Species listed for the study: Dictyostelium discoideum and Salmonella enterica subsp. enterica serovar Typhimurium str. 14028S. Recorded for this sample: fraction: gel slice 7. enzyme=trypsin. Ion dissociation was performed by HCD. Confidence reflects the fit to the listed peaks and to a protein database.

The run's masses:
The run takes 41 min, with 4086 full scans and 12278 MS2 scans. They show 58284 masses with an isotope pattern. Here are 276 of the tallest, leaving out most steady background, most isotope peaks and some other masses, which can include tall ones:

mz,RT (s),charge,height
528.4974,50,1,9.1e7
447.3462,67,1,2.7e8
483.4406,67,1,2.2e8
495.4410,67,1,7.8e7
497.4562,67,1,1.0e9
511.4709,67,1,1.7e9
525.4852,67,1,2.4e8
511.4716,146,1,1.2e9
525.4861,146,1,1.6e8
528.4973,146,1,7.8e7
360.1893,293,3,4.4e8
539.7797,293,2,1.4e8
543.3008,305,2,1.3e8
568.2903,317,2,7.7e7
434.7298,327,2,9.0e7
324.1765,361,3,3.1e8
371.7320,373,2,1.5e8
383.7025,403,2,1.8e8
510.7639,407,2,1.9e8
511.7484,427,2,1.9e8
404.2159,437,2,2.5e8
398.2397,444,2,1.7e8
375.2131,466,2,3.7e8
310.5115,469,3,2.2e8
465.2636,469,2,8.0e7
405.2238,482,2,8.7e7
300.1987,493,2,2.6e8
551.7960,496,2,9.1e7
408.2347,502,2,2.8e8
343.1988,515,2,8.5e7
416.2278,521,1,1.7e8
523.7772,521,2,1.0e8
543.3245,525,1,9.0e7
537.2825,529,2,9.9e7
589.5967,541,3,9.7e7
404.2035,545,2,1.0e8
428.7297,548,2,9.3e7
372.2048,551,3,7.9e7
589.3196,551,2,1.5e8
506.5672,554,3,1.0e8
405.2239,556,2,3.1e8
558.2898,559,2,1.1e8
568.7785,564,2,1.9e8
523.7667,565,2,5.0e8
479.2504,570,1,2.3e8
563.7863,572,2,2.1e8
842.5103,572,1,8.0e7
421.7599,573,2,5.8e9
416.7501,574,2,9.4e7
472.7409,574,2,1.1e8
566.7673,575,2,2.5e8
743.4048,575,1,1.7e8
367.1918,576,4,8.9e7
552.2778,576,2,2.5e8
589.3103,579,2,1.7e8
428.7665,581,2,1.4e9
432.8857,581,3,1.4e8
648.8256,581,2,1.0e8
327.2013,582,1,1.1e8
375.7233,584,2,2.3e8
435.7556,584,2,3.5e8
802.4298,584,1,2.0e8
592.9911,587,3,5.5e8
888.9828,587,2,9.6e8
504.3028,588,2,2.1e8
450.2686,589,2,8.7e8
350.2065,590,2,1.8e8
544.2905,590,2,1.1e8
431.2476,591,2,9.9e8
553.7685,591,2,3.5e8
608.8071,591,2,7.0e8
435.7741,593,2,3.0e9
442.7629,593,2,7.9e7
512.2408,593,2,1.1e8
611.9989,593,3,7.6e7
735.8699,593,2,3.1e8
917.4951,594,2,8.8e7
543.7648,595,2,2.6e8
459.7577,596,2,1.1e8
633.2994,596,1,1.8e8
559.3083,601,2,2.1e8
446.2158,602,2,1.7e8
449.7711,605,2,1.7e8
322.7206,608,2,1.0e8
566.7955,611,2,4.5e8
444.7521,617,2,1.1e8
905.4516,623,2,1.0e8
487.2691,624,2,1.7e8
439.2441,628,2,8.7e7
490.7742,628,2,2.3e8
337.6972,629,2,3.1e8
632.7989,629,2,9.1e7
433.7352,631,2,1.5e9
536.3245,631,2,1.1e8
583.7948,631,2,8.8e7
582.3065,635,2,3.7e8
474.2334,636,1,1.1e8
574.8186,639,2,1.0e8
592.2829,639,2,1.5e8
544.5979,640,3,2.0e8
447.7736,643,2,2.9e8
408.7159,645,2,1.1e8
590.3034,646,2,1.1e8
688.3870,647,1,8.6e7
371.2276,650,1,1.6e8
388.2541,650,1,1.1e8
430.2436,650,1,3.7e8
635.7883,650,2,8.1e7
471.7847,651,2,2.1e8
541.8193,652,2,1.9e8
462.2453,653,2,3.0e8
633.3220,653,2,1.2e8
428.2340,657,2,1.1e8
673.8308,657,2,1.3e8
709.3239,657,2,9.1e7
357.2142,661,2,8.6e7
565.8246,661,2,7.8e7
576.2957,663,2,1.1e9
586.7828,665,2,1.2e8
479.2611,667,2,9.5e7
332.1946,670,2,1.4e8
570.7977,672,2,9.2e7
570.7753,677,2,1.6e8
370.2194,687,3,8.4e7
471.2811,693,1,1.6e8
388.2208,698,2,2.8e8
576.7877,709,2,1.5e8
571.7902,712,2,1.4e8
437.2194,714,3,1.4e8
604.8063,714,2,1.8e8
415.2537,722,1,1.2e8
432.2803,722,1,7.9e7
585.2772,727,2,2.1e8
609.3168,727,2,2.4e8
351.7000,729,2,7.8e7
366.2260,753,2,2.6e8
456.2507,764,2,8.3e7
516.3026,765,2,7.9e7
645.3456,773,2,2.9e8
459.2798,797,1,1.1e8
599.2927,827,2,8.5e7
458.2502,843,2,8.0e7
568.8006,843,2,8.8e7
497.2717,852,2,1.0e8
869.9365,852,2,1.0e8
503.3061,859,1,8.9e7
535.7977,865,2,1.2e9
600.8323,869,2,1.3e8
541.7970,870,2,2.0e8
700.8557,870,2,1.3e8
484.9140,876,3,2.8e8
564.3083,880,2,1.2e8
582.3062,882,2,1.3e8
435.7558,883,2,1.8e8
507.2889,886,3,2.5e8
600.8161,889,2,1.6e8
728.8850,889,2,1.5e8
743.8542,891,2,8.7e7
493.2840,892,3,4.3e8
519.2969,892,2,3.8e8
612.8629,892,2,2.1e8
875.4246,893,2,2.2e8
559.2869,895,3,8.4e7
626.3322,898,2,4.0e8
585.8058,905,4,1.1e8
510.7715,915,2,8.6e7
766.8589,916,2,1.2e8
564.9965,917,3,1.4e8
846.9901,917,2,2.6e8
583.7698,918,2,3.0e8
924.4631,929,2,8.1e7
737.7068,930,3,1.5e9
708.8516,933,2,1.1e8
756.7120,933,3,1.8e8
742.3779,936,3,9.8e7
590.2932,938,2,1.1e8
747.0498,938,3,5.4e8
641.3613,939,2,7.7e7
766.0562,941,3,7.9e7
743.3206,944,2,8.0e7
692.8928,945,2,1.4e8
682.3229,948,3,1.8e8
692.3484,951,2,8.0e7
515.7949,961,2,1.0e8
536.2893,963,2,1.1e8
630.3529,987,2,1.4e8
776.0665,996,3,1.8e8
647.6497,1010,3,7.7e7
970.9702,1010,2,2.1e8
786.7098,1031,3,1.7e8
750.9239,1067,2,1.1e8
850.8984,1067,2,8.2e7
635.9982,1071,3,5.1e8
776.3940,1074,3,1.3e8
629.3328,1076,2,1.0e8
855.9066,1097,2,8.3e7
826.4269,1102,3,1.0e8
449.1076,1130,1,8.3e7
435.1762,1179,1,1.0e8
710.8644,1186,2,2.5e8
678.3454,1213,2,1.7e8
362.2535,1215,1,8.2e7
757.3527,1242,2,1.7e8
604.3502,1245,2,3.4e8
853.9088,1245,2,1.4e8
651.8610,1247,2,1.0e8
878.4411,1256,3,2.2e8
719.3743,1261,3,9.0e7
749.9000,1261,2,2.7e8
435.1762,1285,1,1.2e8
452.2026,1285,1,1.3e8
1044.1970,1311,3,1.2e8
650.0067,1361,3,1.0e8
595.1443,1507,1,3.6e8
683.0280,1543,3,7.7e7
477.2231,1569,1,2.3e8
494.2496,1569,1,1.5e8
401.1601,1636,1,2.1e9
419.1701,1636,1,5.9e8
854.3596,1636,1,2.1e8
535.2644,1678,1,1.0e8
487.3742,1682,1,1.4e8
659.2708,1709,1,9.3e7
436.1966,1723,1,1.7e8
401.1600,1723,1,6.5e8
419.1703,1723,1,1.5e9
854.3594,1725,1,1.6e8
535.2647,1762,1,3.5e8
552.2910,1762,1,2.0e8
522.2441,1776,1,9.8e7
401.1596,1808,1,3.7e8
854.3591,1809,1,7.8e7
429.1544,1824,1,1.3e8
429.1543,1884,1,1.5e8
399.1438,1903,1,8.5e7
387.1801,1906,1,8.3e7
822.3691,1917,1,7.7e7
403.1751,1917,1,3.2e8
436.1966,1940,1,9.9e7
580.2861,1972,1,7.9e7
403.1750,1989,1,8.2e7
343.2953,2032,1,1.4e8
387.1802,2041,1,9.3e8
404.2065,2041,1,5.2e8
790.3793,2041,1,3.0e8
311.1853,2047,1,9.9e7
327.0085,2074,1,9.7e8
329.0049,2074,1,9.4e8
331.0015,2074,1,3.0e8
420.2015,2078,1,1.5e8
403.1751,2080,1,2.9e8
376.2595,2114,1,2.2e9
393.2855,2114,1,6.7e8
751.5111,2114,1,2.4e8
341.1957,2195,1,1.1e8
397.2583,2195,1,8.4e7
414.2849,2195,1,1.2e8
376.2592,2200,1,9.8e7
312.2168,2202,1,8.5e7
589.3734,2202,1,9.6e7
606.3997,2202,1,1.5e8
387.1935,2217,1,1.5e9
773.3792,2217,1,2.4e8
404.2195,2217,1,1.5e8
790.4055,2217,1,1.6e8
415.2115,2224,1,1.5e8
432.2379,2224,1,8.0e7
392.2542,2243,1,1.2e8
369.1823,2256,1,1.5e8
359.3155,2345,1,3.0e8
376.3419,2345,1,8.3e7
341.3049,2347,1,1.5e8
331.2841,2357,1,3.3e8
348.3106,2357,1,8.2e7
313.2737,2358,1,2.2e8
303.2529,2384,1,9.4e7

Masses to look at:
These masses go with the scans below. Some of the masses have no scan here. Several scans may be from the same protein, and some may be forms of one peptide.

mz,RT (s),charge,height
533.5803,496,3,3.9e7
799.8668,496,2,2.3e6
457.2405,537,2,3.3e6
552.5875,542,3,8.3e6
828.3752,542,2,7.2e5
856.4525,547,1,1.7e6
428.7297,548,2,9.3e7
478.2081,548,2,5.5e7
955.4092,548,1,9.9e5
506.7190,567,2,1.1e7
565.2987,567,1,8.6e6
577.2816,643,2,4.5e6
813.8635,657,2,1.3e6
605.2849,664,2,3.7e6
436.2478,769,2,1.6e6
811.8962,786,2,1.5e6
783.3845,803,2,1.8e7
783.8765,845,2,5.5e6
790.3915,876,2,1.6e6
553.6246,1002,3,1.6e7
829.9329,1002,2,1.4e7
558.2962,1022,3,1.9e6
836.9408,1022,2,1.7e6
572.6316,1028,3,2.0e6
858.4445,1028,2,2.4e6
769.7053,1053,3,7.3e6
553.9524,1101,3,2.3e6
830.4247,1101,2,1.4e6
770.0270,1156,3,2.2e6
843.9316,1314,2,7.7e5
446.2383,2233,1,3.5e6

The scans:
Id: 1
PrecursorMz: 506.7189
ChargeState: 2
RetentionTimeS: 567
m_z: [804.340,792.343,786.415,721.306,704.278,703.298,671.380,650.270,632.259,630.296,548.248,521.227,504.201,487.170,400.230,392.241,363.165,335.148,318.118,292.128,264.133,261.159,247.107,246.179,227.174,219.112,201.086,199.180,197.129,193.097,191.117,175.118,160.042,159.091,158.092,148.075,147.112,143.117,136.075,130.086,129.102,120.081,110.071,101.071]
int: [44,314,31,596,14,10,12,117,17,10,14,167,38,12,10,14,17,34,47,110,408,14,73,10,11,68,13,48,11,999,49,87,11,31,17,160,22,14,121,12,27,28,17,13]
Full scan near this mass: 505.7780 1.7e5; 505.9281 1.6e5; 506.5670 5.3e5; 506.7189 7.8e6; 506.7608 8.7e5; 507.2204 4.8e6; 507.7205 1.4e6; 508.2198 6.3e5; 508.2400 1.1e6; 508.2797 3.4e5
Leading candidate: (cam)-YAAEWC(cam)R (prob. 85%)
From: Pyruvate dehydrogenase E1 component subunit alpha, mitochondrial (pdhA, Q54C70)
What each peak is: {"136.075": "Y immonium", "158.092": "y1-NH3", "159.091": "W immonium", "175.118": "y1", "193.097": "a1", "201.086": "int(AE)", "264.133": "a2", "292.128": "b2", "335.148": "y2", "363.165": "b3", "504.201": "y3-NH3", "521.227": "y3", "632.259": "y4-H2O", "650.270": "y4", "703.298": "y5-H2O", "704.278": "y5-NH3", "721.306": "y5", "792.343": "y6"}

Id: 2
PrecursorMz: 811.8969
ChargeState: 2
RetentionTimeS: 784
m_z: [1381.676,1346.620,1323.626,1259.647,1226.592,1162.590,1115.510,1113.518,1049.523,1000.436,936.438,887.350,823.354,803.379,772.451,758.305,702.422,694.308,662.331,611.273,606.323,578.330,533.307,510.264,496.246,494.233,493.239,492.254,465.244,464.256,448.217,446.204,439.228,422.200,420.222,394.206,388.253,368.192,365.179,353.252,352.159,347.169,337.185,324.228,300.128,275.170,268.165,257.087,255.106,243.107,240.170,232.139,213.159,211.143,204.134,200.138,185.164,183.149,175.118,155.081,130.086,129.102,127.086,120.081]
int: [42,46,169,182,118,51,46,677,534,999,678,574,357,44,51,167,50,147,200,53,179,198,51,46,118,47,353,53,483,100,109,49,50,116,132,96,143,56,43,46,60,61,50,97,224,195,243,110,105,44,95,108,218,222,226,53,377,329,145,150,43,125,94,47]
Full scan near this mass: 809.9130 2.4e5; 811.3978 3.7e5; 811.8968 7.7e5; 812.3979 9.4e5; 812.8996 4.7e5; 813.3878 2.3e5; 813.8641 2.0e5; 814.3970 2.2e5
Leading candidate: AGNGPIILEM(ox)D(cam)TYR (prob. 75%)
From: Pyruvate dehydrogenase E1 component subunit alpha, mitochondrial (pdhA, Q54C70), if the peptide is right
What each peak is: {"175.118": "y1", "243.107": "b3", "268.165": "int(GPI)", "300.128": "b4", "324.228": "int(PII)", "422.200": "y3-NH3", "439.228": "y3", "492.254": "b6-H2O", "493.239": "b6-NH3", "510.264": "b6", "606.323": "b7-NH3", "611.273": "y4", "662.331": "y10++", "694.308": "y5-CH4SO", "758.305": "y5", "803.379": "prec-NH3++", "823.354": "y6-CH4SO", "887.350": "y6", "936.438": "y7-CH4SO", "1000.436": "y7", "1049.523": "y8-CH4SO", "1113.518": "y8", "1226.592": "y9", "1259.647": "y10-CH4SO"}

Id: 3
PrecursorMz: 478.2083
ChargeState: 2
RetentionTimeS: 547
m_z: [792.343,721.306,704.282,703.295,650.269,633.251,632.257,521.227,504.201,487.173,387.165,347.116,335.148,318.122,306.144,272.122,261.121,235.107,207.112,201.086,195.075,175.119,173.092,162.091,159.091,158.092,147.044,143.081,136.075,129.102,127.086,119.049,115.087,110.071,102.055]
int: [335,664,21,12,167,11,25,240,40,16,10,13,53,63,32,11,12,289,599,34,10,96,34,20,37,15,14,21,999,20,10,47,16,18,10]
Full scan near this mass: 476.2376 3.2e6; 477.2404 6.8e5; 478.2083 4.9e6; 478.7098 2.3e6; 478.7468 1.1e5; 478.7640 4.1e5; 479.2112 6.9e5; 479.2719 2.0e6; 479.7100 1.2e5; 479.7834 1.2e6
Relative to scan 1, this peptide measures about 57.02 Da lighter. Recurring here: scan 1's y1, y2, y3, y4, y5 and y6. Shifted by that mass: scan 1's b2 to 235.107, b3 to 306.144.
Leading candidate: YAAEWC(cam)R (prob. 99%)
From: Pyruvate dehydrogenase E1 component subunit alpha, mitochondrial (pdhA, Q54C70)
What each peak is: {"102.055": "E immonium", "115.087": "int(AA-CO)", "136.075": "Y immonium", "143.081": "int(AA)", "158.092": "y1-NH3", "159.091": "W immonium", "173.092": "int(AE-CO)", "175.119": "y1", "201.086": "int(AE)", "207.112": "a2", "235.107": "b2", "272.122": "int(AAE)", "306.144": "b3", "318.122": "y2-NH3", "335.148": "y2", "347.116": "int(WC(cam))", "387.165": "int(AEW)", "504.201": "y3-NH3", "521.227": "y3", "632.257": "y4-H2O", "650.269": "y4", "703.295": "y5-H2O", "704.282": "y5-NH3", "721.306": "y5", "792.343": "y6"}

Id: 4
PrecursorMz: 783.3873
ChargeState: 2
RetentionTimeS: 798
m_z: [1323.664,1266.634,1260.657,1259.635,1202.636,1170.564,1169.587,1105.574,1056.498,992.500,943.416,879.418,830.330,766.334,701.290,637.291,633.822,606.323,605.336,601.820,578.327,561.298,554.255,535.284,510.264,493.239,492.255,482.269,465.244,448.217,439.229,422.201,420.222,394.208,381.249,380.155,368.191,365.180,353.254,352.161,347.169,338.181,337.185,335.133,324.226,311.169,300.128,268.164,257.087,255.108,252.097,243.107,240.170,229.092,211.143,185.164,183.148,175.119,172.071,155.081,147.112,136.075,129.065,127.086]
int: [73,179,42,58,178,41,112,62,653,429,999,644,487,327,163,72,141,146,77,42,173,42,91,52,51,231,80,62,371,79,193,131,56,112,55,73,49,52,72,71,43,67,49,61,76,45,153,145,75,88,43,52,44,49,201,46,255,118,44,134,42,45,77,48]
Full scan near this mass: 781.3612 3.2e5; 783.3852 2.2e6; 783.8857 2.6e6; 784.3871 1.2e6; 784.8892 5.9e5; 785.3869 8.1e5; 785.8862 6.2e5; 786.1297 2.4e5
Leading candidate: AGNGPIILEM(ox)DTYR (prob. 99%)
From: Pyruvate dehydrogenase E1 component subunit alpha, mitochondrial (pdhA, Q54C70)
What each peak is: {"127.086": "int(GP-CO)", "129.065": "b2", "136.075": "Y immonium", "155.081": "int(GP)", "172.071": "int(GN)", "175.119": "y1", "183.148": "int(PI-CO)", "211.143": "int(PI)", "229.092": "int(GNG)", "243.107": "b3", "268.164": "int(GPI)", "300.128": "b4", "324.226": "int(PII)", "338.181": "y2", "380.155": "b5-NH3", "381.249": "int(GPII)", "422.201": "y3-NH3", "439.229": "y3", "482.269": "a6", "492.255": "b6-H2O", "493.239": "b6-NH3", "510.264": "b6", "554.255": "y4", "601.820": "y10-CH4SO++", "605.336": "b7-H2O", "606.323": "b7-NH3", "633.822": "y10++", "637.291": "y5-CH4SO", "701.290": "y5", "766.334": "y6-CH4SO", "830.330": "y6", "879.418": "y7-CH4SO", "943.416": "y7", "992.500": "y8-CH4SO", "1056.498": "y8", "1169.587": "y9", "1202.636": "y10-CH4SO", "1266.634": "y10", "1323.664": "y11"}

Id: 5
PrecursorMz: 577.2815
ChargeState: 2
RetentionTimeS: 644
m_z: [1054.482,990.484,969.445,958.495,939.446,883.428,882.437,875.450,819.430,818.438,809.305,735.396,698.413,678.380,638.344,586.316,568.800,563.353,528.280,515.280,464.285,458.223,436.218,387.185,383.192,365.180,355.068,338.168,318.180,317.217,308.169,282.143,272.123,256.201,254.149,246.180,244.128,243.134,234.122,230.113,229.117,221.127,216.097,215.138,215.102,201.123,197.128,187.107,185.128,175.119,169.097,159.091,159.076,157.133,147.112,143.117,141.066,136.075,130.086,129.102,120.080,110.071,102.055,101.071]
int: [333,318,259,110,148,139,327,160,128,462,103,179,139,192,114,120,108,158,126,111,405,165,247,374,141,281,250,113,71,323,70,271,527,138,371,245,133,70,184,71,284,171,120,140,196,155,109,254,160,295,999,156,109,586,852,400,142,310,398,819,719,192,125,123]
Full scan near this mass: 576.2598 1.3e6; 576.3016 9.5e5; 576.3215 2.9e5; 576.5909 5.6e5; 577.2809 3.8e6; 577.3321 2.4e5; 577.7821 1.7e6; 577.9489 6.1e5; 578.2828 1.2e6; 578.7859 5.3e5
Leading candidate: unassigned

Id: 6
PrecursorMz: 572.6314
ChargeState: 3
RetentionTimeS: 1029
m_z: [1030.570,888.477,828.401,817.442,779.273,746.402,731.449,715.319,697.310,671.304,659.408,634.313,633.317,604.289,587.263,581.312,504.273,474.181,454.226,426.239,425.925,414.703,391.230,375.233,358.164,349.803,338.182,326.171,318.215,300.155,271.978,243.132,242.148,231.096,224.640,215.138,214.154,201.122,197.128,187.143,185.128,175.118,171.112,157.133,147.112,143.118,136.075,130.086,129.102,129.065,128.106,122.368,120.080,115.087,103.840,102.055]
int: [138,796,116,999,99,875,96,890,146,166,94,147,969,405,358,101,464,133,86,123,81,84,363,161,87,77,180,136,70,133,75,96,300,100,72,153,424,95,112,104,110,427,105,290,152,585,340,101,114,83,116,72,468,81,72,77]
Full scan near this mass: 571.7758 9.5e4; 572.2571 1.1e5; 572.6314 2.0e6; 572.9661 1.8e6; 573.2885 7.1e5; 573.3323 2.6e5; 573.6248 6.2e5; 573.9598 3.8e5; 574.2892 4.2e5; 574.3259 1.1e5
Leading candidate: (cam)-IATEDQLAAIEETVR (prob. 85%)
From: Pyruvate dehydrogenase E1 component subunit alpha, mitochondrial (pdhA, Q54C70)
What each peak is: {"102.055": "E immonium", "143.118": "a1", "157.133": "int(LA-CO)", "171.112": "b1", "175.118": "y1", "185.128": "int(LA)", "201.122": "int(TV)", "214.154": "a2", "215.138": "int(IE-CO)", "231.096": "int(TE)", "242.148": "b2", "243.132": "int(IE)", "375.233": "y3", "454.226": "b4-H2O", "474.181": "int(TEDQ)", "504.273": "y4", "587.263": "b5", "633.317": "y5", "697.310": "b6-H2O", "715.319": "b6", "746.402": "y6", "817.442": "y7", "828.401": "b7", "888.477": "y8"}

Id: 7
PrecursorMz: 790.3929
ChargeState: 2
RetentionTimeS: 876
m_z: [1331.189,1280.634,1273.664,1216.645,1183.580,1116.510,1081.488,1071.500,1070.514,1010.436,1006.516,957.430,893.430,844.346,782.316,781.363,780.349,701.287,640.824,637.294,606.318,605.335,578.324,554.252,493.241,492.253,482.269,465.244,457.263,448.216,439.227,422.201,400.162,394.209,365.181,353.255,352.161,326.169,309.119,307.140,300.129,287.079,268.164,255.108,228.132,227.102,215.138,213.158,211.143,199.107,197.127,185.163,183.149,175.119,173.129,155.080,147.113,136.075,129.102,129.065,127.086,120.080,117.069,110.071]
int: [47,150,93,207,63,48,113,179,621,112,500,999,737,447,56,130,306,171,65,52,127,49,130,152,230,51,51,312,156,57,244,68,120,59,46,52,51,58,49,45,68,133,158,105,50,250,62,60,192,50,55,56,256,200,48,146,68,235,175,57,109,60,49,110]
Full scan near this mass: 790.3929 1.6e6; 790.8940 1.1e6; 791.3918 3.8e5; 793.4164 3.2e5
Relative to scan 4, this peptide measures about 14.01 Da heavier. The peaks in common include that scan's b2, b4, y1, y3, y4 and y5. Shifted by that mass: that scan's y6 to 844.346, y7 to 957.430, y8 to 1070.514, y9 to 1183.580, y10 to 1280.634.
Leading candidate: AGNGPIILE(me)M(ox)DTYR (prob. 90%)
From: Pyruvate dehydrogenase E1 component subunit alpha, mitochondrial (pdhA, Q54C70)
What each peak is: {"127.086": "int(GP-CO)", "129.065": "b2", "136.075": "Y immonium", "155.080": "int(GP)", "175.119": "y1", "183.149": "int(PI-CO)", "211.143": "int(PI)", "268.164": "int(GPI)", "300.129": "b4", "422.201": "y3-NH3", "439.227": "y3", "492.253": "b6-H2O", "493.241": "b6-NH3", "554.252": "y4", "605.335": "b7-H2O", "606.318": "b7-NH3", "637.294": "y5-CH4SO", "640.824": "y10++", "701.287": "y5", "780.349": "y6-CH4SO", "844.346": "y6", "893.430": "y7-CH4SO", "957.430": "y7", "1006.516": "y8-CH4SO", "1070.514": "y8", "1183.580": "y9", "1216.645": "y10-CH4SO", "1273.664": "y11-CH4SO", "1280.634": "y10"}

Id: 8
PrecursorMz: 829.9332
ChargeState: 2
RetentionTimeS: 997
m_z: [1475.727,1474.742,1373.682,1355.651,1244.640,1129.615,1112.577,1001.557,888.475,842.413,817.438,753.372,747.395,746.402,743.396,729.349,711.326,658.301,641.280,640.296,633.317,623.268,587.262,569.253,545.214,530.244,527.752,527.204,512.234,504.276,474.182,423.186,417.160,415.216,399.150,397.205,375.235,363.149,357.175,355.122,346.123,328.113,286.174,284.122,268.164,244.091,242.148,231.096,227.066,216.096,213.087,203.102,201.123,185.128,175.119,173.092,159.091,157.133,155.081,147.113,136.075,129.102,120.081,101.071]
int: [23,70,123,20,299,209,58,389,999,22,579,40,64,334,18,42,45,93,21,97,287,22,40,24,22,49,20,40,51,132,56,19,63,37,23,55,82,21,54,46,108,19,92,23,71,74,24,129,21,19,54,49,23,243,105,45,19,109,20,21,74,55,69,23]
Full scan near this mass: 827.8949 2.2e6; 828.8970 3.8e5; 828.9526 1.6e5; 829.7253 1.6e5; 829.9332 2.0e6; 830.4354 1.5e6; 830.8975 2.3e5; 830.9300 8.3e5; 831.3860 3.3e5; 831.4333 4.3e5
Relative to scan 6, this peptide measures about 57.02 Da lighter. Recurring here: scan 6's y1, y3, y4, y5, y6, y7 and y8. Moved by the same mass: that scan's b2 to 185.128, b5 to 530.244, b6 to 658.301.
Leading candidate: IATEDQLAAIEETVR (prob. 99%)
From: Pyruvate dehydrogenase E1 component subunit alpha, mitochondrial (pdhA, Q54C70)
What each peak is: {"101.071": "Q immonium", "155.081": "int(AT-H2O)", "157.133": "a2", "173.092": "int(AT)", "175.119": "y1", "185.128": "b2", "201.123": "int(TV)", "203.102": "int(TE-CO)", "213.087": "int(TE-H2O)", "216.096": "int(DQ-CO)", "231.096": "int(TE)", "242.148": "int(QL)", "244.091": "int(DQ)", "268.164": "b3-H2O", "286.174": "b3", "328.113": "int(TED-H2O)", "346.123": "int(TED)", "357.175": "int(DQL)", "375.235": "y3", "397.205": "b4-H2O", "415.216": "b4", "417.160": "int(ATED)", "474.182": "int(TEDQ)", "504.276": "y4", "512.234": "b5-H2O", "530.244": "b5", "633.317": "y5", "640.296": "b6-H2O", "641.280": "b6-NH3", "658.301": "b6", "729.349": "y13-NH3++", "746.402": "y6", "753.372": "b7-H2O", "817.438": "y7", "842.413": "b8", "888.475": "y8", "1001.557": "y9", "1129.615": "y10", "1244.640": "y11", "1373.682": "y12", "1474.742": "y13"}

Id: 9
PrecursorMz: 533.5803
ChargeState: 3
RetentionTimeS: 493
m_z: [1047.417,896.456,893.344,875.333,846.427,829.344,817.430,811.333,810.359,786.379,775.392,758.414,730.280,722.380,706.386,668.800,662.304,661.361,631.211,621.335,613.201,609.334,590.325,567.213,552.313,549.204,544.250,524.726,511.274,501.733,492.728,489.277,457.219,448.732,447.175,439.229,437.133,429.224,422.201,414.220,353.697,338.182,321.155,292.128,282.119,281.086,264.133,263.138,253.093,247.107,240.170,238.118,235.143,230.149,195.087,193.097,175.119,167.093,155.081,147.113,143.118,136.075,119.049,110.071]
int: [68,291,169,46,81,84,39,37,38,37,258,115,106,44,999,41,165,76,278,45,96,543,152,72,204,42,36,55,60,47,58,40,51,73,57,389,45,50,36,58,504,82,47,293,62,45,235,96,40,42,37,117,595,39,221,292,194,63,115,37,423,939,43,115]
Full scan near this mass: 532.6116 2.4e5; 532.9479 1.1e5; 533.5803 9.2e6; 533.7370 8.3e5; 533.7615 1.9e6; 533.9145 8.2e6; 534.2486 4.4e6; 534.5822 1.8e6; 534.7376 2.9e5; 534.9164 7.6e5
Leading candidate: YVGHSM(ox)SDPGITYR (prob. 99%)
From: Pyruvate dehydrogenase E1 component subunit alpha, mitochondrial (pdhA, Q54C70)
What each peak is: {"110.071": "H immonium", "136.075": "Y immonium", "155.081": "int(PG)", "167.093": "int(GH-CO)", "175.119": "y1", "195.087": "int(GH)", "235.143": "a2", "263.138": "b2", "282.119": "int(GHS)", "321.155": "y2-NH3", "338.182": "y2", "353.697": "y6++", "422.201": "y3-NH3", "429.224": "a4", "437.133": "int(SM(ox)SD)", "439.229": "y3", "447.175": "b8++", "457.219": "b4", "544.250": "b5", "552.313": "y4", "609.334": "y5", "668.800": "y12++", "706.386": "y6", "829.344": "b8-CH4SO", "875.333": "b8-H2O", "893.344": "b8", "1047.417": "b10"}

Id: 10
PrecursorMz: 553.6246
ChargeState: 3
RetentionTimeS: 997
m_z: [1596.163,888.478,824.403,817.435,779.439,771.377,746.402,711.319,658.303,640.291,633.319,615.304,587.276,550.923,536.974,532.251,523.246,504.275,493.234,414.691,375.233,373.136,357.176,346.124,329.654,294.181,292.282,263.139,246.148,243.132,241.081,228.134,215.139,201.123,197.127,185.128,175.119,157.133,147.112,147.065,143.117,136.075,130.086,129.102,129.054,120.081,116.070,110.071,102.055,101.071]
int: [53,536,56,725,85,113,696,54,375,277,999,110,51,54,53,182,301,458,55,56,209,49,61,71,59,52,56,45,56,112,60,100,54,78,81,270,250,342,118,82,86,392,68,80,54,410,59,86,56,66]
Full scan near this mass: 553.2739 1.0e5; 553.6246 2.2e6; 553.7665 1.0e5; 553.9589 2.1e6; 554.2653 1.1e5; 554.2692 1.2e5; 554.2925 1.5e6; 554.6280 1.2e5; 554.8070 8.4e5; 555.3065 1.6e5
The same neutral mass as scan 8, in a different charge state and at about the same time. Recurring here: that scan's b6, y1, y3, y4, y5, y6, y7 and y8.
Leading candidate: IATEDQLAAIEETVR (prob. 99%)
From: Pyruvate dehydrogenase E1 component subunit alpha, mitochondrial (pdhA, Q54C70)
What each peak is: {"101.071": "Q immonium", "102.055": "E immonium", "157.133": "a2", "175.119": "y1", "185.128": "b2", "201.123": "int(TV)", "215.139": "int(IE-CO)", "243.132": "int(IE)", "346.124": "int(TED)", "357.176": "int(DQL)", "373.136": "int(EDQ)", "375.233": "y3", "504.275": "y4", "615.304": "y5-H2O", "633.319": "y5", "640.291": "b6-H2O", "658.303": "b6", "746.402": "y6", "817.435": "y7", "824.403": "b8-H2O", "888.478": "y8"}

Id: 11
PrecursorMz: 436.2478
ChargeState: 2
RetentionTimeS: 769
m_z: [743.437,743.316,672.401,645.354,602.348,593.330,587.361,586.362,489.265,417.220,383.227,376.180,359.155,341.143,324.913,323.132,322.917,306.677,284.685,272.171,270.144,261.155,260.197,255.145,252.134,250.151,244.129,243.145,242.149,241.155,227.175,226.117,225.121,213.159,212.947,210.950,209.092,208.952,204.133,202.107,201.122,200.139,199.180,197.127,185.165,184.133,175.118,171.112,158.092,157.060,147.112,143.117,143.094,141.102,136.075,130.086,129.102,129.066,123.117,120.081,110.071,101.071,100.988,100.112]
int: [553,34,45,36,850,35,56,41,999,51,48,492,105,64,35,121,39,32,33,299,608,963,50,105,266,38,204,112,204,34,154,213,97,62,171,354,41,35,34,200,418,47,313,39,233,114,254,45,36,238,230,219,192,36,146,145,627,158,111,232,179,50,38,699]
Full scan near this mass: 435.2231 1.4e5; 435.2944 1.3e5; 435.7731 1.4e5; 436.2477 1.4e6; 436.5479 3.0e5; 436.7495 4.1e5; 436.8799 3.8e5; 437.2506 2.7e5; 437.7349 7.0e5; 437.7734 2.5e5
Leading candidate: (fo)-QIILDNK (prob. 85%)
From: Pyruvate dehydrogenase E1 component subunit alpha, mitochondrial (pdhA, Q54C70) (or a close relative)
What each peak is: {"101.071": "Q immonium", "129.066": "a1", "129.102": "y1-H2O", "130.086": "y1-NH3", "147.112": "y1", "157.060": "b1", "199.180": "int(II-CO)", "227.175": "int(II)", "242.149": "a2", "243.145": "y2-H2O", "244.129": "y2-NH3", "252.134": "b2-H2O", "261.155": "y2", "270.144": "b2", "359.155": "y3-NH3", "376.180": "y3", "383.227": "b3", "489.265": "y4", "593.330": "b5-H2O", "602.348": "y5"}

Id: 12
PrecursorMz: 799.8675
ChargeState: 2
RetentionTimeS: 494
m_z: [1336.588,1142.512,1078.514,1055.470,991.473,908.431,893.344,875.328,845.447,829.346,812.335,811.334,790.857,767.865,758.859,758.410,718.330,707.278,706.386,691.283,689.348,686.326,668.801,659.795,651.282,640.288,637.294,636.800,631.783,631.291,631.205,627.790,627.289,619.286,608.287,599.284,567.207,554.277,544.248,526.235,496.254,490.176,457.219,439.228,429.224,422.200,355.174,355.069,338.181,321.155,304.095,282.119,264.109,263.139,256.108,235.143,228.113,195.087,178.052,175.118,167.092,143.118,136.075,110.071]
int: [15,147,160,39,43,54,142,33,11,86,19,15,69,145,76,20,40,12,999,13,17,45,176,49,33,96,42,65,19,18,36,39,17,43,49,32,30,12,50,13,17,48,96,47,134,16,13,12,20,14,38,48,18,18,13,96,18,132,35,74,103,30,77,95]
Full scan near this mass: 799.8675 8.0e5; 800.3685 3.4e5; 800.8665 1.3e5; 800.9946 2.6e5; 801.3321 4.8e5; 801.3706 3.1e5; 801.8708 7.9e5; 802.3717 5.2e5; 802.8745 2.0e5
The same neutral mass as scan 9, at another charge and at about the same time. Recurring here: that scan's b4, b5, b8, y1, y2, y3, y6 and y12++.
Leading candidate: YVGHSM(ox)SDPGITYR (prob. 99%)
From: Pyruvate dehydrogenase E1 component subunit alpha, mitochondrial (pdhA, Q54C70)
What each peak is: {"110.071": "H immonium", "136.075": "Y immonium", "167.092": "int(GH-CO)", "175.118": "y1", "195.087": "int(GH)", "235.143": "a2", "263.139": "b2", "264.109": "int(GHS-H2O)", "282.119": "int(GHS)", "321.155": "y2-NH3", "338.181": "y2", "422.200": "y3-NH3", "429.224": "a4", "439.228": "y3", "457.219": "b4", "526.235": "b5-H2O", "544.248": "b5", "608.287": "y11-CH4SO++", "627.289": "b6-CH4SO", "631.783": "y11-NH3++", "636.800": "y12-CH4SO++", "640.288": "y11++", "659.795": "y12-H2O++", "668.801": "y12++", "691.283": "b6", "706.386": "y6", "718.330": "y13++", "767.865": "prec-CH4SO++", "790.857": "prec-H2O++", "829.346": "b8-CH4SO", "875.328": "b8-H2O", "893.344": "b8", "908.431": "y8", "1055.470": "y9", "1078.514": "y10-CH4SO", "1142.512": "y10", "1336.588": "y12"}

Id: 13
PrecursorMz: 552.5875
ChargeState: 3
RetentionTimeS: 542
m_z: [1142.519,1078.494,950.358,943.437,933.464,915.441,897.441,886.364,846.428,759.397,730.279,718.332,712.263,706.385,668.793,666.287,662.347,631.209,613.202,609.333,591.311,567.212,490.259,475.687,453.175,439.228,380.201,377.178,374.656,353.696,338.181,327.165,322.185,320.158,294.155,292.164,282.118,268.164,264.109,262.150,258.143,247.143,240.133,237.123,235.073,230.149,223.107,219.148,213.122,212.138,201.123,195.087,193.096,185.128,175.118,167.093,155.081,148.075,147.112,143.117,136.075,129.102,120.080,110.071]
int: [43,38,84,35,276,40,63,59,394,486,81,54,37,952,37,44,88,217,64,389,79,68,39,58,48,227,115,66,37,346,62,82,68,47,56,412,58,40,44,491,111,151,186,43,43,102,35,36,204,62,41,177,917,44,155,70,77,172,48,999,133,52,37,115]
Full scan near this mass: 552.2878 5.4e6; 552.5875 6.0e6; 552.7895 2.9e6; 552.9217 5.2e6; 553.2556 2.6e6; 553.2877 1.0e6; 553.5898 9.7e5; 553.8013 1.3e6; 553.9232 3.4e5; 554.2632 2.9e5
Compared with scan 12, this peptide measures about 57.02 Da heavier. Recurring here: that scan's y1, y2, y3, y6, y10, y12++ and y13++. Moved by the same mass: scan 12's b2 to 320.158, b8 to 950.358.
Leading candidate: (cam)-YVGHSM(ox)SDPGITYR (prob. 85%)
From: Pyruvate dehydrogenase E1 component subunit alpha, mitochondrial (pdhA, Q54C70)
What each peak is: {"110.071": "H immonium", "136.075": "Y immonium", "155.081": "int(PG)", "167.093": "int(GH-CO)", "175.118": "y1", "193.096": "a1", "195.087": "int(GH)", "235.073": "int(SM(ox))", "264.109": "int(GHS-H2O)", "268.164": "int(PGI)", "282.118": "int(GHS)", "292.164": "a2", "294.155": "int(VGH)", "320.158": "b2", "338.181": "y2", "353.696": "y6++", "374.656": "b6++", "377.178": "b3", "439.228": "y3", "475.687": "b8++", "609.333": "y5", "668.793": "y12++", "706.385": "y6", "718.332": "y13++", "886.364": "b8-CH4SO", "950.358": "b8", "1142.519": "y10"}

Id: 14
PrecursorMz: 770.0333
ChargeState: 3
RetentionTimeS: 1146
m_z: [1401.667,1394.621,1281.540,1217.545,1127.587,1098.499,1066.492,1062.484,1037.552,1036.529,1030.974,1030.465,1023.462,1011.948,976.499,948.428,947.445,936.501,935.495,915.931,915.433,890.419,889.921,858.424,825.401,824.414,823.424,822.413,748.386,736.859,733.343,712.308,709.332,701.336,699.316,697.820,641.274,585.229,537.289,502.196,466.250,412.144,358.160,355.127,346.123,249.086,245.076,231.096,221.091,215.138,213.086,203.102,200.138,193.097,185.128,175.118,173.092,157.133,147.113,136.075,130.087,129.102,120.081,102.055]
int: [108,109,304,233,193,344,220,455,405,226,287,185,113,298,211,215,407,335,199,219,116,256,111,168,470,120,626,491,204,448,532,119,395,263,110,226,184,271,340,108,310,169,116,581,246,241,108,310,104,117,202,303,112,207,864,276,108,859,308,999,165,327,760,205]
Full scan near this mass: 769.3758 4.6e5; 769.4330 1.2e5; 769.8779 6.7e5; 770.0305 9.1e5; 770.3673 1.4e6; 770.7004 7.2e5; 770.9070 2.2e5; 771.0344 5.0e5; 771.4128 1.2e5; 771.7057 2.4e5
Leading candidate: IATEDQ(deam)LAAIEETVRDEM(ox)EK (prob. 98%)
From: Pyruvate dehydrogenase E1 component subunit alpha, mitochondrial (pdhA, Q54C70)
What each peak is: {"102.055": "E immonium", "129.102": "y1-H2O", "130.087": "y1-NH3", "147.113": "y1", "157.133": "a2", "185.128": "b2", "346.123": "int(TED)", "358.160": "int(DQ(deam)L)", "641.274": "y10++", "697.820": "y11++", "701.336": "y12-CH4SO++", "733.343": "y12++", "825.401": "y14++", "858.424": "y7-CH4SO", "889.921": "y15++", "915.433": "y16-CH4SO++", "915.931": "y16-CH4SO++ iso1", "947.445": "y16++", "1011.948": "y17++", "1023.462": "y8", "1062.484": "y18++", "1281.540": "y10", "1394.621": "y11", "1401.667": "y12-CH4SO"}

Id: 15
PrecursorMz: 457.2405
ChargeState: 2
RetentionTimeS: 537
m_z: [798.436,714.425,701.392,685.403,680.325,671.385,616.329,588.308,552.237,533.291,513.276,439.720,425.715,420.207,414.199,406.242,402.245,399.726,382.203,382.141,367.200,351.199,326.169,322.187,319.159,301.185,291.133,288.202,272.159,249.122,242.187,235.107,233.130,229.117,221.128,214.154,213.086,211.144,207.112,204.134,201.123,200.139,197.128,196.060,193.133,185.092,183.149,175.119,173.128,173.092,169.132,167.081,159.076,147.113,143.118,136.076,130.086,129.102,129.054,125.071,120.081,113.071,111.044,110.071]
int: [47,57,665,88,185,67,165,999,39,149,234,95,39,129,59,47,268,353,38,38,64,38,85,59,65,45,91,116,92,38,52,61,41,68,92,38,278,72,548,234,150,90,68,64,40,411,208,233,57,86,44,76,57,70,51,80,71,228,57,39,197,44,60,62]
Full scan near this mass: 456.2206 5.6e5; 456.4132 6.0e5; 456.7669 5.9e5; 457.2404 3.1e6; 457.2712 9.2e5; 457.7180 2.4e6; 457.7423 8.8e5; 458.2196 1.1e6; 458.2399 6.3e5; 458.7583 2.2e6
Leading candidate: DPIE(cam)NIR (prob. 90%)
From: Pyruvate dehydrogenase E1 component subunit alpha, mitochondrial (pdhA, Q54C70)
What each peak is: {"175.119": "y1", "183.149": "int(PI-CO)", "185.092": "a2", "211.144": "int(PI)", "213.086": "b2", "288.202": "y2", "326.169": "b3", "351.199": "y5++", "399.726": "y6++", "402.245": "y3", "414.199": "int(IE(cam)N)", "588.308": "y4", "701.392": "y5"}

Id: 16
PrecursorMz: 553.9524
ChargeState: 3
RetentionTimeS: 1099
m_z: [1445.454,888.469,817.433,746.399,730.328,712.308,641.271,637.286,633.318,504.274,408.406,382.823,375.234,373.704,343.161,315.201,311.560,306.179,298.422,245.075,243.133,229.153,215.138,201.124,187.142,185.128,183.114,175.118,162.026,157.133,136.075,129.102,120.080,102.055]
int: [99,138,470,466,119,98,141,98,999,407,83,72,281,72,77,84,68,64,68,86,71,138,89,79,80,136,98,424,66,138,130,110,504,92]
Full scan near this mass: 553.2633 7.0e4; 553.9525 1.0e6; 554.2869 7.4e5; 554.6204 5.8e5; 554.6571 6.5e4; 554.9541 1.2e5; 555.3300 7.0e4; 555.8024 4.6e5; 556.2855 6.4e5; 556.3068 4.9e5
Against scan 10, the neutral mass is about 0.98 Da heavier. Shared peaks include scan 10's b2, y1, y3, y4, y5, y6, y7 and y8.
Leading candidate: IATEDQ(deam)LAAIEETVR (prob. 90%)
From: Pyruvate dehydrogenase E1 component subunit alpha, mitochondrial (pdhA, Q54C70)
What each peak is: {"102.055": "E immonium", "157.133": "a2", "175.118": "y1", "183.114": "int(TV-H2O)", "185.128": "b2", "201.124": "int(TV)", "215.138": "int(Q(deam)L-CO)", "243.133": "int(Q(deam)L)", "245.075": "int(ED)", "373.704": "y6++", "375.234": "y3", "504.274": "y4", "633.318": "y5", "641.271": "b6-H2O", "746.399": "y6", "817.433": "y7", "888.469": "y8"}

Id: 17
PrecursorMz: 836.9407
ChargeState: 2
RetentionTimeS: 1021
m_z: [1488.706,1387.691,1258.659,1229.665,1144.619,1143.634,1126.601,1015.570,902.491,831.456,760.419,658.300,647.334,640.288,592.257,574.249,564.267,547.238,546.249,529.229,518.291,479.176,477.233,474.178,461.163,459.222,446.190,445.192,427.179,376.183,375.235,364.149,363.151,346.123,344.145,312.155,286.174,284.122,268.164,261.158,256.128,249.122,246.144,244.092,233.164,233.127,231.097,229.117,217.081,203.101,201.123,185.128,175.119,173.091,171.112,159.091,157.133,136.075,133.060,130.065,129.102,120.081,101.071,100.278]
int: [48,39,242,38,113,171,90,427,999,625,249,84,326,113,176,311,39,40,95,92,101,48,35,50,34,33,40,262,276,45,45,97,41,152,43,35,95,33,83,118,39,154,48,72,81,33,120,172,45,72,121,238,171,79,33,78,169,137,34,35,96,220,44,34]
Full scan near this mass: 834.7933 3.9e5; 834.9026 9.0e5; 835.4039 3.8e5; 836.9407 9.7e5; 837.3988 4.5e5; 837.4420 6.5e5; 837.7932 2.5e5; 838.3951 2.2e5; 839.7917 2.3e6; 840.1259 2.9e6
Compared with scan 10, this peptide measures about 14.01 Da heavier. The peaks in common include that scan's b2, b6, y1 and y3. Shifted by that mass: that scan's y4 to 518.291, y5 to 647.334, y6 to 760.419, y7 to 831.456, y8 to 902.491.
Leading candidate: IATEDQLAAIEE(me)TVR (prob. 85%)
From: Pyruvate dehydrogenase E1 component subunit alpha, mitochondrial (pdhA, Q54C70)
What each peak is: {"101.071": "Q immonium", "157.133": "a2", "173.091": "int(AT)", "175.119": "y1", "185.128": "b2", "201.123": "int(TV)", "203.101": "int(TE-CO)", "231.097": "int(TE)", "244.092": "int(DQ)", "268.164": "b3-H2O", "286.174": "b3", "346.123": "int(TED)", "375.235": "y3", "518.291": "y4", "640.288": "b6-H2O", "647.334": "y5", "658.300": "b6", "760.419": "y6", "831.456": "y7", "902.491": "y8", "1015.570": "y9", "1126.601": "y10-NH3", "1143.634": "y10", "1258.659": "y11", "1387.691": "y12"}

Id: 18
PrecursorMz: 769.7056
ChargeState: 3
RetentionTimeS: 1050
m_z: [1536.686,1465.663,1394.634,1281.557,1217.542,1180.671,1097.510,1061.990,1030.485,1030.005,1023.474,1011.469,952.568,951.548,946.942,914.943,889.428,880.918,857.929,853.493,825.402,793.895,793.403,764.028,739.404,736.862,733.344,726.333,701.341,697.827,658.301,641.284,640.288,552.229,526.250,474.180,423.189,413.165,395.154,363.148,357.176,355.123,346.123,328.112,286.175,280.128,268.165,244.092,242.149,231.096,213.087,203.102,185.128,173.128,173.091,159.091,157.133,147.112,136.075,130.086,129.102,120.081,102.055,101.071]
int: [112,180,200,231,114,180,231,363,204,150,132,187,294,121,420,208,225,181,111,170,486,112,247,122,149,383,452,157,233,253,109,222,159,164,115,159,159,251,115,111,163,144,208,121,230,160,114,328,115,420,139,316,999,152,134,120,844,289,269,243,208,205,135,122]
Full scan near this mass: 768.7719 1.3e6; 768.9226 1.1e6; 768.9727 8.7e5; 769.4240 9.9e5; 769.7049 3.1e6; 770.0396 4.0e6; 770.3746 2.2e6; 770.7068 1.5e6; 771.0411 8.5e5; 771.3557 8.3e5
Relative to scan 14, the neutral mass is about 0.98 Da lighter. The peaks in common include scan 14's y1, y8, y10, y10++, y11, y11++, y12++ and y14++. Moved by the same mass, divided by the ion's charge: that scan's y15++ to 889.428, y16++ to 946.942, y17++ to 1011.469, y18++ to 1061.990.
Leading candidate: IATEDQLAAIEETVRDEM(ox)EK (prob. 99%)
From: Pyruvate dehydrogenase E1 component subunit alpha, mitochondrial (pdhA, Q54C70)
What each peak is: {"101.071": "Q immonium", "102.055": "E immonium", "129.102": "y1-H2O", "130.086": "y1-NH3", "147.112": "y1", "157.133": "a2", "173.091": "int(AT)", "185.128": "b2", "203.102": "int(TE-CO)", "213.087": "int(TE-H2O)", "231.096": "int(TE)", "242.149": "int(QL)", "244.092": "int(DQ)", "268.165": "b3-H2O", "286.175": "b3", "328.112": "int(TED-H2O)", "346.123": "int(TED)", "357.176": "int(DQL)", "423.189": "y3", "474.180": "int(TEDQ)", "552.229": "y4", "640.288": "b6-H2O", "641.284": "y10++", "658.301": "b6", "697.827": "y11++", "701.341": "y12-CH4SO++", "733.344": "y12++", "764.028": "prec-NH3+++", "793.403": "y14-CH4SO++", "825.402": "y14++", "880.918": "y15-NH3++", "889.428": "y15++", "914.943": "y16-CH4SO++", "946.942": "y16++", "1011.469": "y17++", "1023.474": "y8", "1061.990": "y18++", "1097.510": "y19++", "1281.557": "y10", "1394.634": "y11"}

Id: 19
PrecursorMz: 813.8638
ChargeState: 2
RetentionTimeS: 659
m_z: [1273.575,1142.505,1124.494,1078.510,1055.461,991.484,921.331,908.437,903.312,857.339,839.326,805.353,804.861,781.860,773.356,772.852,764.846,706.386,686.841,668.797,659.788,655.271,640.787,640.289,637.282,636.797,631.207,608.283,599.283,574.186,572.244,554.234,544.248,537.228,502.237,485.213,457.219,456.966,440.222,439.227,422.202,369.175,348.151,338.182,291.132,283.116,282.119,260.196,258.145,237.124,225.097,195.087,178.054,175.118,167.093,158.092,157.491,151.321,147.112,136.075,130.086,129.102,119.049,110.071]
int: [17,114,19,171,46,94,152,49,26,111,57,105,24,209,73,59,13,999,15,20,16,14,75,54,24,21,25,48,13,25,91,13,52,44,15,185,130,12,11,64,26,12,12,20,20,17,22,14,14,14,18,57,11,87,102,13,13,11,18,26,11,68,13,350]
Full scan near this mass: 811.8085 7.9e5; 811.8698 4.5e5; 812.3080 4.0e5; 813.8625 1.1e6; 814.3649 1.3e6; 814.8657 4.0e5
Relative to scan 12, the neutral mass is about 27.99 Da heavier. Recurring here: that scan's y2, y3, y6, y8, y9, y10, y11++ and y12++. Moved by the same mass: that scan's b2 to 291.132, b4 to 485.213, b5 to 572.244, b8 to 921.331.
Leading candidate: (fo)-YVGHSM(ox)SDPGITYR (prob. 90%)
From: Pyruvate dehydrogenase E1 component subunit alpha, mitochondrial (pdhA, Q54C70)
What each peak is: {"110.071": "H immonium", "136.075": "Y immonium", "158.092": "y1-NH3", "167.093": "int(GH-CO)", "175.118": "y1", "195.087": "int(GH)", "225.097": "int(HS)", "282.119": "int(GHS)", "291.132": "b2", "338.182": "y2", "348.151": "b3", "422.202": "y3-NH3", "439.227": "y3", "457.219": "a4", "485.213": "b4", "544.248": "a5", "554.234": "b5-H2O", "572.244": "b5", "608.283": "y11-CH4SO++", "636.797": "y12-CH4SO++", "640.289": "y11++", "640.787": "y11++ iso1", "659.788": "y12-H2O++", "668.797": "y12++", "706.386": "y6", "781.860": "prec-CH4SO++", "804.861": "prec-H2O++", "805.353": "prec-NH3++", "857.339": "b8-CH4SO", "903.312": "b8-H2O", "908.437": "y8", "921.331": "b8", "991.484": "y9-CH4SO", "1055.461": "y9", "1078.510": "y10-CH4SO", "1124.494": "y10-H2O", "1142.505": "y10"}

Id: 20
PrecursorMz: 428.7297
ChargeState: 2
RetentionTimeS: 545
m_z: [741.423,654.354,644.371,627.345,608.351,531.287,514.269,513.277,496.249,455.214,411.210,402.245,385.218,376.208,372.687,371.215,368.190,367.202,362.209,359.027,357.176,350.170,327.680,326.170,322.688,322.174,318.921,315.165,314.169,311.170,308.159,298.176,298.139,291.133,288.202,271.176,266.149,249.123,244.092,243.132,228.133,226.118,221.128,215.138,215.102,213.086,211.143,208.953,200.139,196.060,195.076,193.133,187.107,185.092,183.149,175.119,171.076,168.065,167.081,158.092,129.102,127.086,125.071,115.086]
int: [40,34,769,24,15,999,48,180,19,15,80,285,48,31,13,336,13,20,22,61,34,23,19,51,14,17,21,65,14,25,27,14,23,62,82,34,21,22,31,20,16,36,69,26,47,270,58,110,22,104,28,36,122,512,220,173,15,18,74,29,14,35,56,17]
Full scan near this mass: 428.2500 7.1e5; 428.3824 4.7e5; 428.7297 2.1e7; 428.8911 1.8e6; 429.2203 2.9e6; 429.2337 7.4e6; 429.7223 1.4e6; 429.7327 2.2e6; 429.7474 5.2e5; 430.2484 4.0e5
Relative to scan 15, this peptide measures about 57.02 Da lighter. The peaks in common include that scan's b2, b3, y1, y2 and y3. Moved by the same mass, divided by the ion's charge: scan 15's y4 to 531.287, y5 to 644.371, y5++ to 322.688, y6++ to 371.215.
Leading candidate: DPIENIR (prob. 99%)
From: Pyruvate dehydrogenase E1 component subunit alpha, mitochondrial (pdhA, Q54C70)
What each peak is: {"158.092": "y1-NH3", "175.119": "y1", "183.149": "int(PI-CO)", "185.092": "a2", "195.076": "b2-H2O", "200.139": "int(NI-CO)", "211.143": "int(PI)", "213.086": "b2", "215.138": "int(IE-CO)", "228.133": "int(NI)", "243.132": "int(IE)", "244.092": "int(EN)", "266.149": "y4++", "271.176": "y2-NH3", "288.202": "y2", "298.176": "a3", "308.159": "b3-H2O", "322.688": "y5++", "326.170": "b3", "357.176": "int(IEN)", "362.209": "y6-H2O++", "371.215": "y6++", "385.218": "y3-NH3", "402.245": "y3", "455.214": "b4", "513.277": "y4-H2O", "531.287": "y4", "627.345": "y5-NH3", "644.371": "y5", "741.423": "y6"}

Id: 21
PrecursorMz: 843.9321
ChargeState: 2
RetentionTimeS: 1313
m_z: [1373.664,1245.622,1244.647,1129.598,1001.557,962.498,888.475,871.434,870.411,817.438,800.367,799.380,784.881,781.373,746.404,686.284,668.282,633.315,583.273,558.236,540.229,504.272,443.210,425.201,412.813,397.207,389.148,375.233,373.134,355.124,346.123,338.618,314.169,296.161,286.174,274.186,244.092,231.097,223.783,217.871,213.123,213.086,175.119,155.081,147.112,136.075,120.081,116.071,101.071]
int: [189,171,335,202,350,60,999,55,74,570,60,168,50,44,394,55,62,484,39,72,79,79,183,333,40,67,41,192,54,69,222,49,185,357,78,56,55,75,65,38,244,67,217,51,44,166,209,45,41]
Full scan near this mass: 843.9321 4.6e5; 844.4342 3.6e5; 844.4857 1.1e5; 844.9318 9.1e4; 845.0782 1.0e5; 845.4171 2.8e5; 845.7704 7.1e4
Compared with scan 10, this peptide measures about 28.00 Da heavier. Recurring here: that scan's y1, y3, y4, y5, y6, y7 and y8. Moved by the same mass: that scan's b2 to 213.123, b6 to 686.284.
Leading candidate: (fo)-IATEDQLAAIEETVR (prob. 85%)
From: Pyruvate dehydrogenase E1 component subunit alpha, mitochondrial (pdhA, Q54C70)
What each peak is: {"101.071": "Q immonium", "175.119": "y1", "213.086": "int(TE-H2O)", "213.123": "b2", "231.097": "int(TE)", "244.092": "int(DQ)", "274.186": "y2", "286.174": "a3", "296.161": "b3-H2O", "314.169": "b3", "346.123": "int(TED)", "355.124": "int(EDQ-H2O)", "373.134": "int(EDQ)", "375.233": "y3", "425.201": "b4-H2O", "443.210": "b4", "504.272": "y4", "540.229": "b5-H2O", "558.236": "b5", "633.315": "y5", "668.282": "b6-H2O", "686.284": "b6", "746.404": "y6", "781.373": "b7-H2O", "799.380": "b7", "817.438": "y7", "870.411": "b8", "871.434": "y8-NH3", "888.475": "y8", "1001.557": "y9", "1129.598": "y10", "1244.647": "y11", "1373.664": "y12"}

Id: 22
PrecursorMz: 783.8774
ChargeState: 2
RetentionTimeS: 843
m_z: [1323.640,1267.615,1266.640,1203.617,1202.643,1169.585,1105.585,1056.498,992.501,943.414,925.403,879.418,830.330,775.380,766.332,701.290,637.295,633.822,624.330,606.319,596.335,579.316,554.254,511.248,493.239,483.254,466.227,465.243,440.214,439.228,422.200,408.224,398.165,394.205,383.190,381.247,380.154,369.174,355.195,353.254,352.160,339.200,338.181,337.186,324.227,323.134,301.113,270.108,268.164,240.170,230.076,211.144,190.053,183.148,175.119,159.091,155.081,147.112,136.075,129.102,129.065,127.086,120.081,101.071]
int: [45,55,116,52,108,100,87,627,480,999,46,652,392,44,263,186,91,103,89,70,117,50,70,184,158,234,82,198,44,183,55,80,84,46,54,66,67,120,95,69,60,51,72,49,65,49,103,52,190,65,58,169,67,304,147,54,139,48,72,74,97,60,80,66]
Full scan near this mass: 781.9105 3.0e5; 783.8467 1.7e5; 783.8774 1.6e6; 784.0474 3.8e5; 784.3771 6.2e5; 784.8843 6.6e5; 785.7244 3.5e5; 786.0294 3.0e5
Relative to scan 4, this peptide measures about 0.98 Da heavier. Shared peaks include that scan's y4, y5, y6, y7, y8, y9, y10 and y10++. Moved by the same mass: that scan's b4 to 301.113, b6 to 511.248.
Leading candidate: AGN(deam)GPIILEM(ox)DTYR (prob. 98%)
From: Pyruvate dehydrogenase E1 component subunit alpha, mitochondrial (pdhA, Q54C70)
What each peak is: {"101.071": "a2", "127.086": "int(GP-CO)", "129.065": "b2", "136.075": "Y immonium", "155.081": "int(GP)", "175.119": "y1", "183.148": "int(PI-CO)", "211.144": "int(PI)", "230.076": "int(GN(deam)G)", "268.164": "int(GPI)", "270.108": "int(N(deam)GP)", "301.113": "b4", "324.227": "int(PII)", "338.181": "y2", "380.154": "b5-H2O", "381.247": "int(GPII)", "383.190": "int(N(deam)GPI)", "398.165": "b5", "422.200": "y3-NH3", "439.228": "y3", "483.254": "a6", "493.239": "b6-H2O", "511.248": "b6", "554.254": "y4", "596.335": "a7", "606.319": "b7-H2O", "624.330": "b7", "633.822": "y10++", "637.295": "y5-CH4SO", "701.290": "y5", "766.332": "y6-CH4SO", "830.330": "y6", "879.418": "y7-CH4SO", "925.403": "y7-H2O", "943.414": "y7", "992.501": "y8-CH4SO", "1056.498": "y8", "1105.585": "y9-CH4SO", "1169.585": "y9", "1202.643": "y10-CH4SO", "1266.640": "y10"}

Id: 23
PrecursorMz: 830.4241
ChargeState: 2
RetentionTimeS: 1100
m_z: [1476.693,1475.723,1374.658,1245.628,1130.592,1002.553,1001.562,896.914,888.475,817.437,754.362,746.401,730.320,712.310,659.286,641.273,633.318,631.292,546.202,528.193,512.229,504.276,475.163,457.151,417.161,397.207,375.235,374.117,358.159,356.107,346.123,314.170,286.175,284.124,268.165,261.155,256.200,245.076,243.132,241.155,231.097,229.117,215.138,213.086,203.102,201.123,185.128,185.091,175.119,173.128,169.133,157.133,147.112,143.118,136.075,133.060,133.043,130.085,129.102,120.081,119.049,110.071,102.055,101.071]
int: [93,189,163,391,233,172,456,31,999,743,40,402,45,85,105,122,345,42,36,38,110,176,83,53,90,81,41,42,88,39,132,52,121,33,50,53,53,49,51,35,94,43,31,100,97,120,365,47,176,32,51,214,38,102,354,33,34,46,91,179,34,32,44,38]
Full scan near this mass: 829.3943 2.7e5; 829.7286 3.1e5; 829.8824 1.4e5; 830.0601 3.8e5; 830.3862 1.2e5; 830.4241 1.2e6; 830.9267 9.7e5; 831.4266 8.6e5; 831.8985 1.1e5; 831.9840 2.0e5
The same neutral mass as scan 16, in a different charge state and at about the same time. Shared peaks include that scan's b2, y1, y3, y4, y5, y6, y7 and y8.
Leading candidate: IATEDQ(deam)LAAIEETVR (prob. 99%)
From: Pyruvate dehydrogenase E1 component subunit alpha, mitochondrial (pdhA, Q54C70)
What each peak is: {"102.055": "E immonium", "157.133": "a2", "173.128": "int(TV-CO)", "175.119": "y1", "185.128": "b2", "201.123": "int(TV)", "203.102": "int(TE-CO)", "213.086": "int(TE-H2O)", "215.138": "int(Q(deam)L-CO)", "231.097": "int(TE)", "243.132": "int(Q(deam)L)", "245.076": "int(ED)", "268.165": "b3-H2O", "286.175": "b3", "314.170": "int(Q(deam)LA)", "346.123": "int(TED)", "356.107": "int(EDQ(deam)-H2O)", "358.159": "int(DQ(deam)L)", "374.117": "int(EDQ(deam))", "375.235": "y3", "397.207": "b4-H2O", "417.161": "int(ATED)", "475.163": "int(TEDQ(deam))", "504.276": "y4", "512.229": "b5-H2O", "631.292": "a6", "633.318": "y5", "641.273": "b6-H2O", "659.286": "b6", "746.401": "y6", "754.362": "b7-H2O", "817.437": "y7", "888.475": "y8", "1001.562": "y9", "1130.592": "y10", "1245.628": "y11", "1374.658": "y12", "1475.723": "y13"}

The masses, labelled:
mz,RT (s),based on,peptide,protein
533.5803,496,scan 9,YVGHSM(ox)SDPGITYR,pdhA
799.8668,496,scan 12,YVGHSM(ox)SDPGITYR,pdhA
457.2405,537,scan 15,DPIE(cam)NIR,pdhA
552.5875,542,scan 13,(cam)-YVGHSM(ox)SDPGITYR,pdhA
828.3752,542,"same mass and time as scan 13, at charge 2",(cam)-YVGHSM(ox)SDPGITYR,pdhA
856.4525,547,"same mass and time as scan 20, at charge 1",DPIENIR,pdhA
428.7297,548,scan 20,DPIENIR,pdhA
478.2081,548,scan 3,YAAEWC(cam)R,pdhA
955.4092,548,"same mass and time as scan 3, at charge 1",YAAEWC(cam)R,pdhA
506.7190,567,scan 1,(cam)-YAAEWC(cam)R,pdhA
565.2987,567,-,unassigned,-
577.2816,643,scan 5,unassigned,-
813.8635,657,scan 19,(fo)-YVGHSM(ox)SDPGITYR,pdhA
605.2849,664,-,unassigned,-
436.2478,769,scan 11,(fo)-QIILDNK,pdhA (or a close relative)
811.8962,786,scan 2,AGNGPIILEM(ox)D(cam)TYR (uncertain),"pdhA, if the peptide is right"
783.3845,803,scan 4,AGNGPIILEM(ox)DTYR,pdhA
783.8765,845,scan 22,AGN(deam)GPIILEM(ox)DTYR,pdhA
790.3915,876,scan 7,AGNGPIILE(me)M(ox)DTYR,pdhA
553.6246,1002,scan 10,IATEDQLAAIEETVR,pdhA
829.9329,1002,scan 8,IATEDQLAAIEETVR,pdhA
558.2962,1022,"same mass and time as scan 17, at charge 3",IATEDQLAAIEE(me)TVR,pdhA
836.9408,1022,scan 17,IATEDQLAAIEE(me)TVR,pdhA
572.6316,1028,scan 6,(cam)-IATEDQLAAIEETVR,pdhA
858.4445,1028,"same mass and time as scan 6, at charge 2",(cam)-IATEDQLAAIEETVR,pdhA
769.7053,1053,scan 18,IATEDQLAAIEETVRDEM(ox)EK,pdhA
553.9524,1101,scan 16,IATEDQ(deam)LAAIEETVR,pdhA
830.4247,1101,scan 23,IATEDQ(deam)LAAIEETVR,pdhA
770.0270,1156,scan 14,IATEDQ(deam)LAAIEETVRDEM(ox)EK,pdhA
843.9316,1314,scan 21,(fo)-IATEDQLAAIEETVR,pdhA
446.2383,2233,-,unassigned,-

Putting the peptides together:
- Scans 1, 3, 4, 6, 7, 8, 9, 10, 11, 12, 13, 14, 15, 16, 17, 18, 19, 20, 21, 22 and 23: 7 peptides of Pyruvate dehydrogenase E1 component subunit alpha, mitochondrial (pdhA, Q54C70). These scans cover residues 259-293 and 306-339 of its 377 residues. 1 of the peptides could also come from a close relative. Scan 2 may belong here too.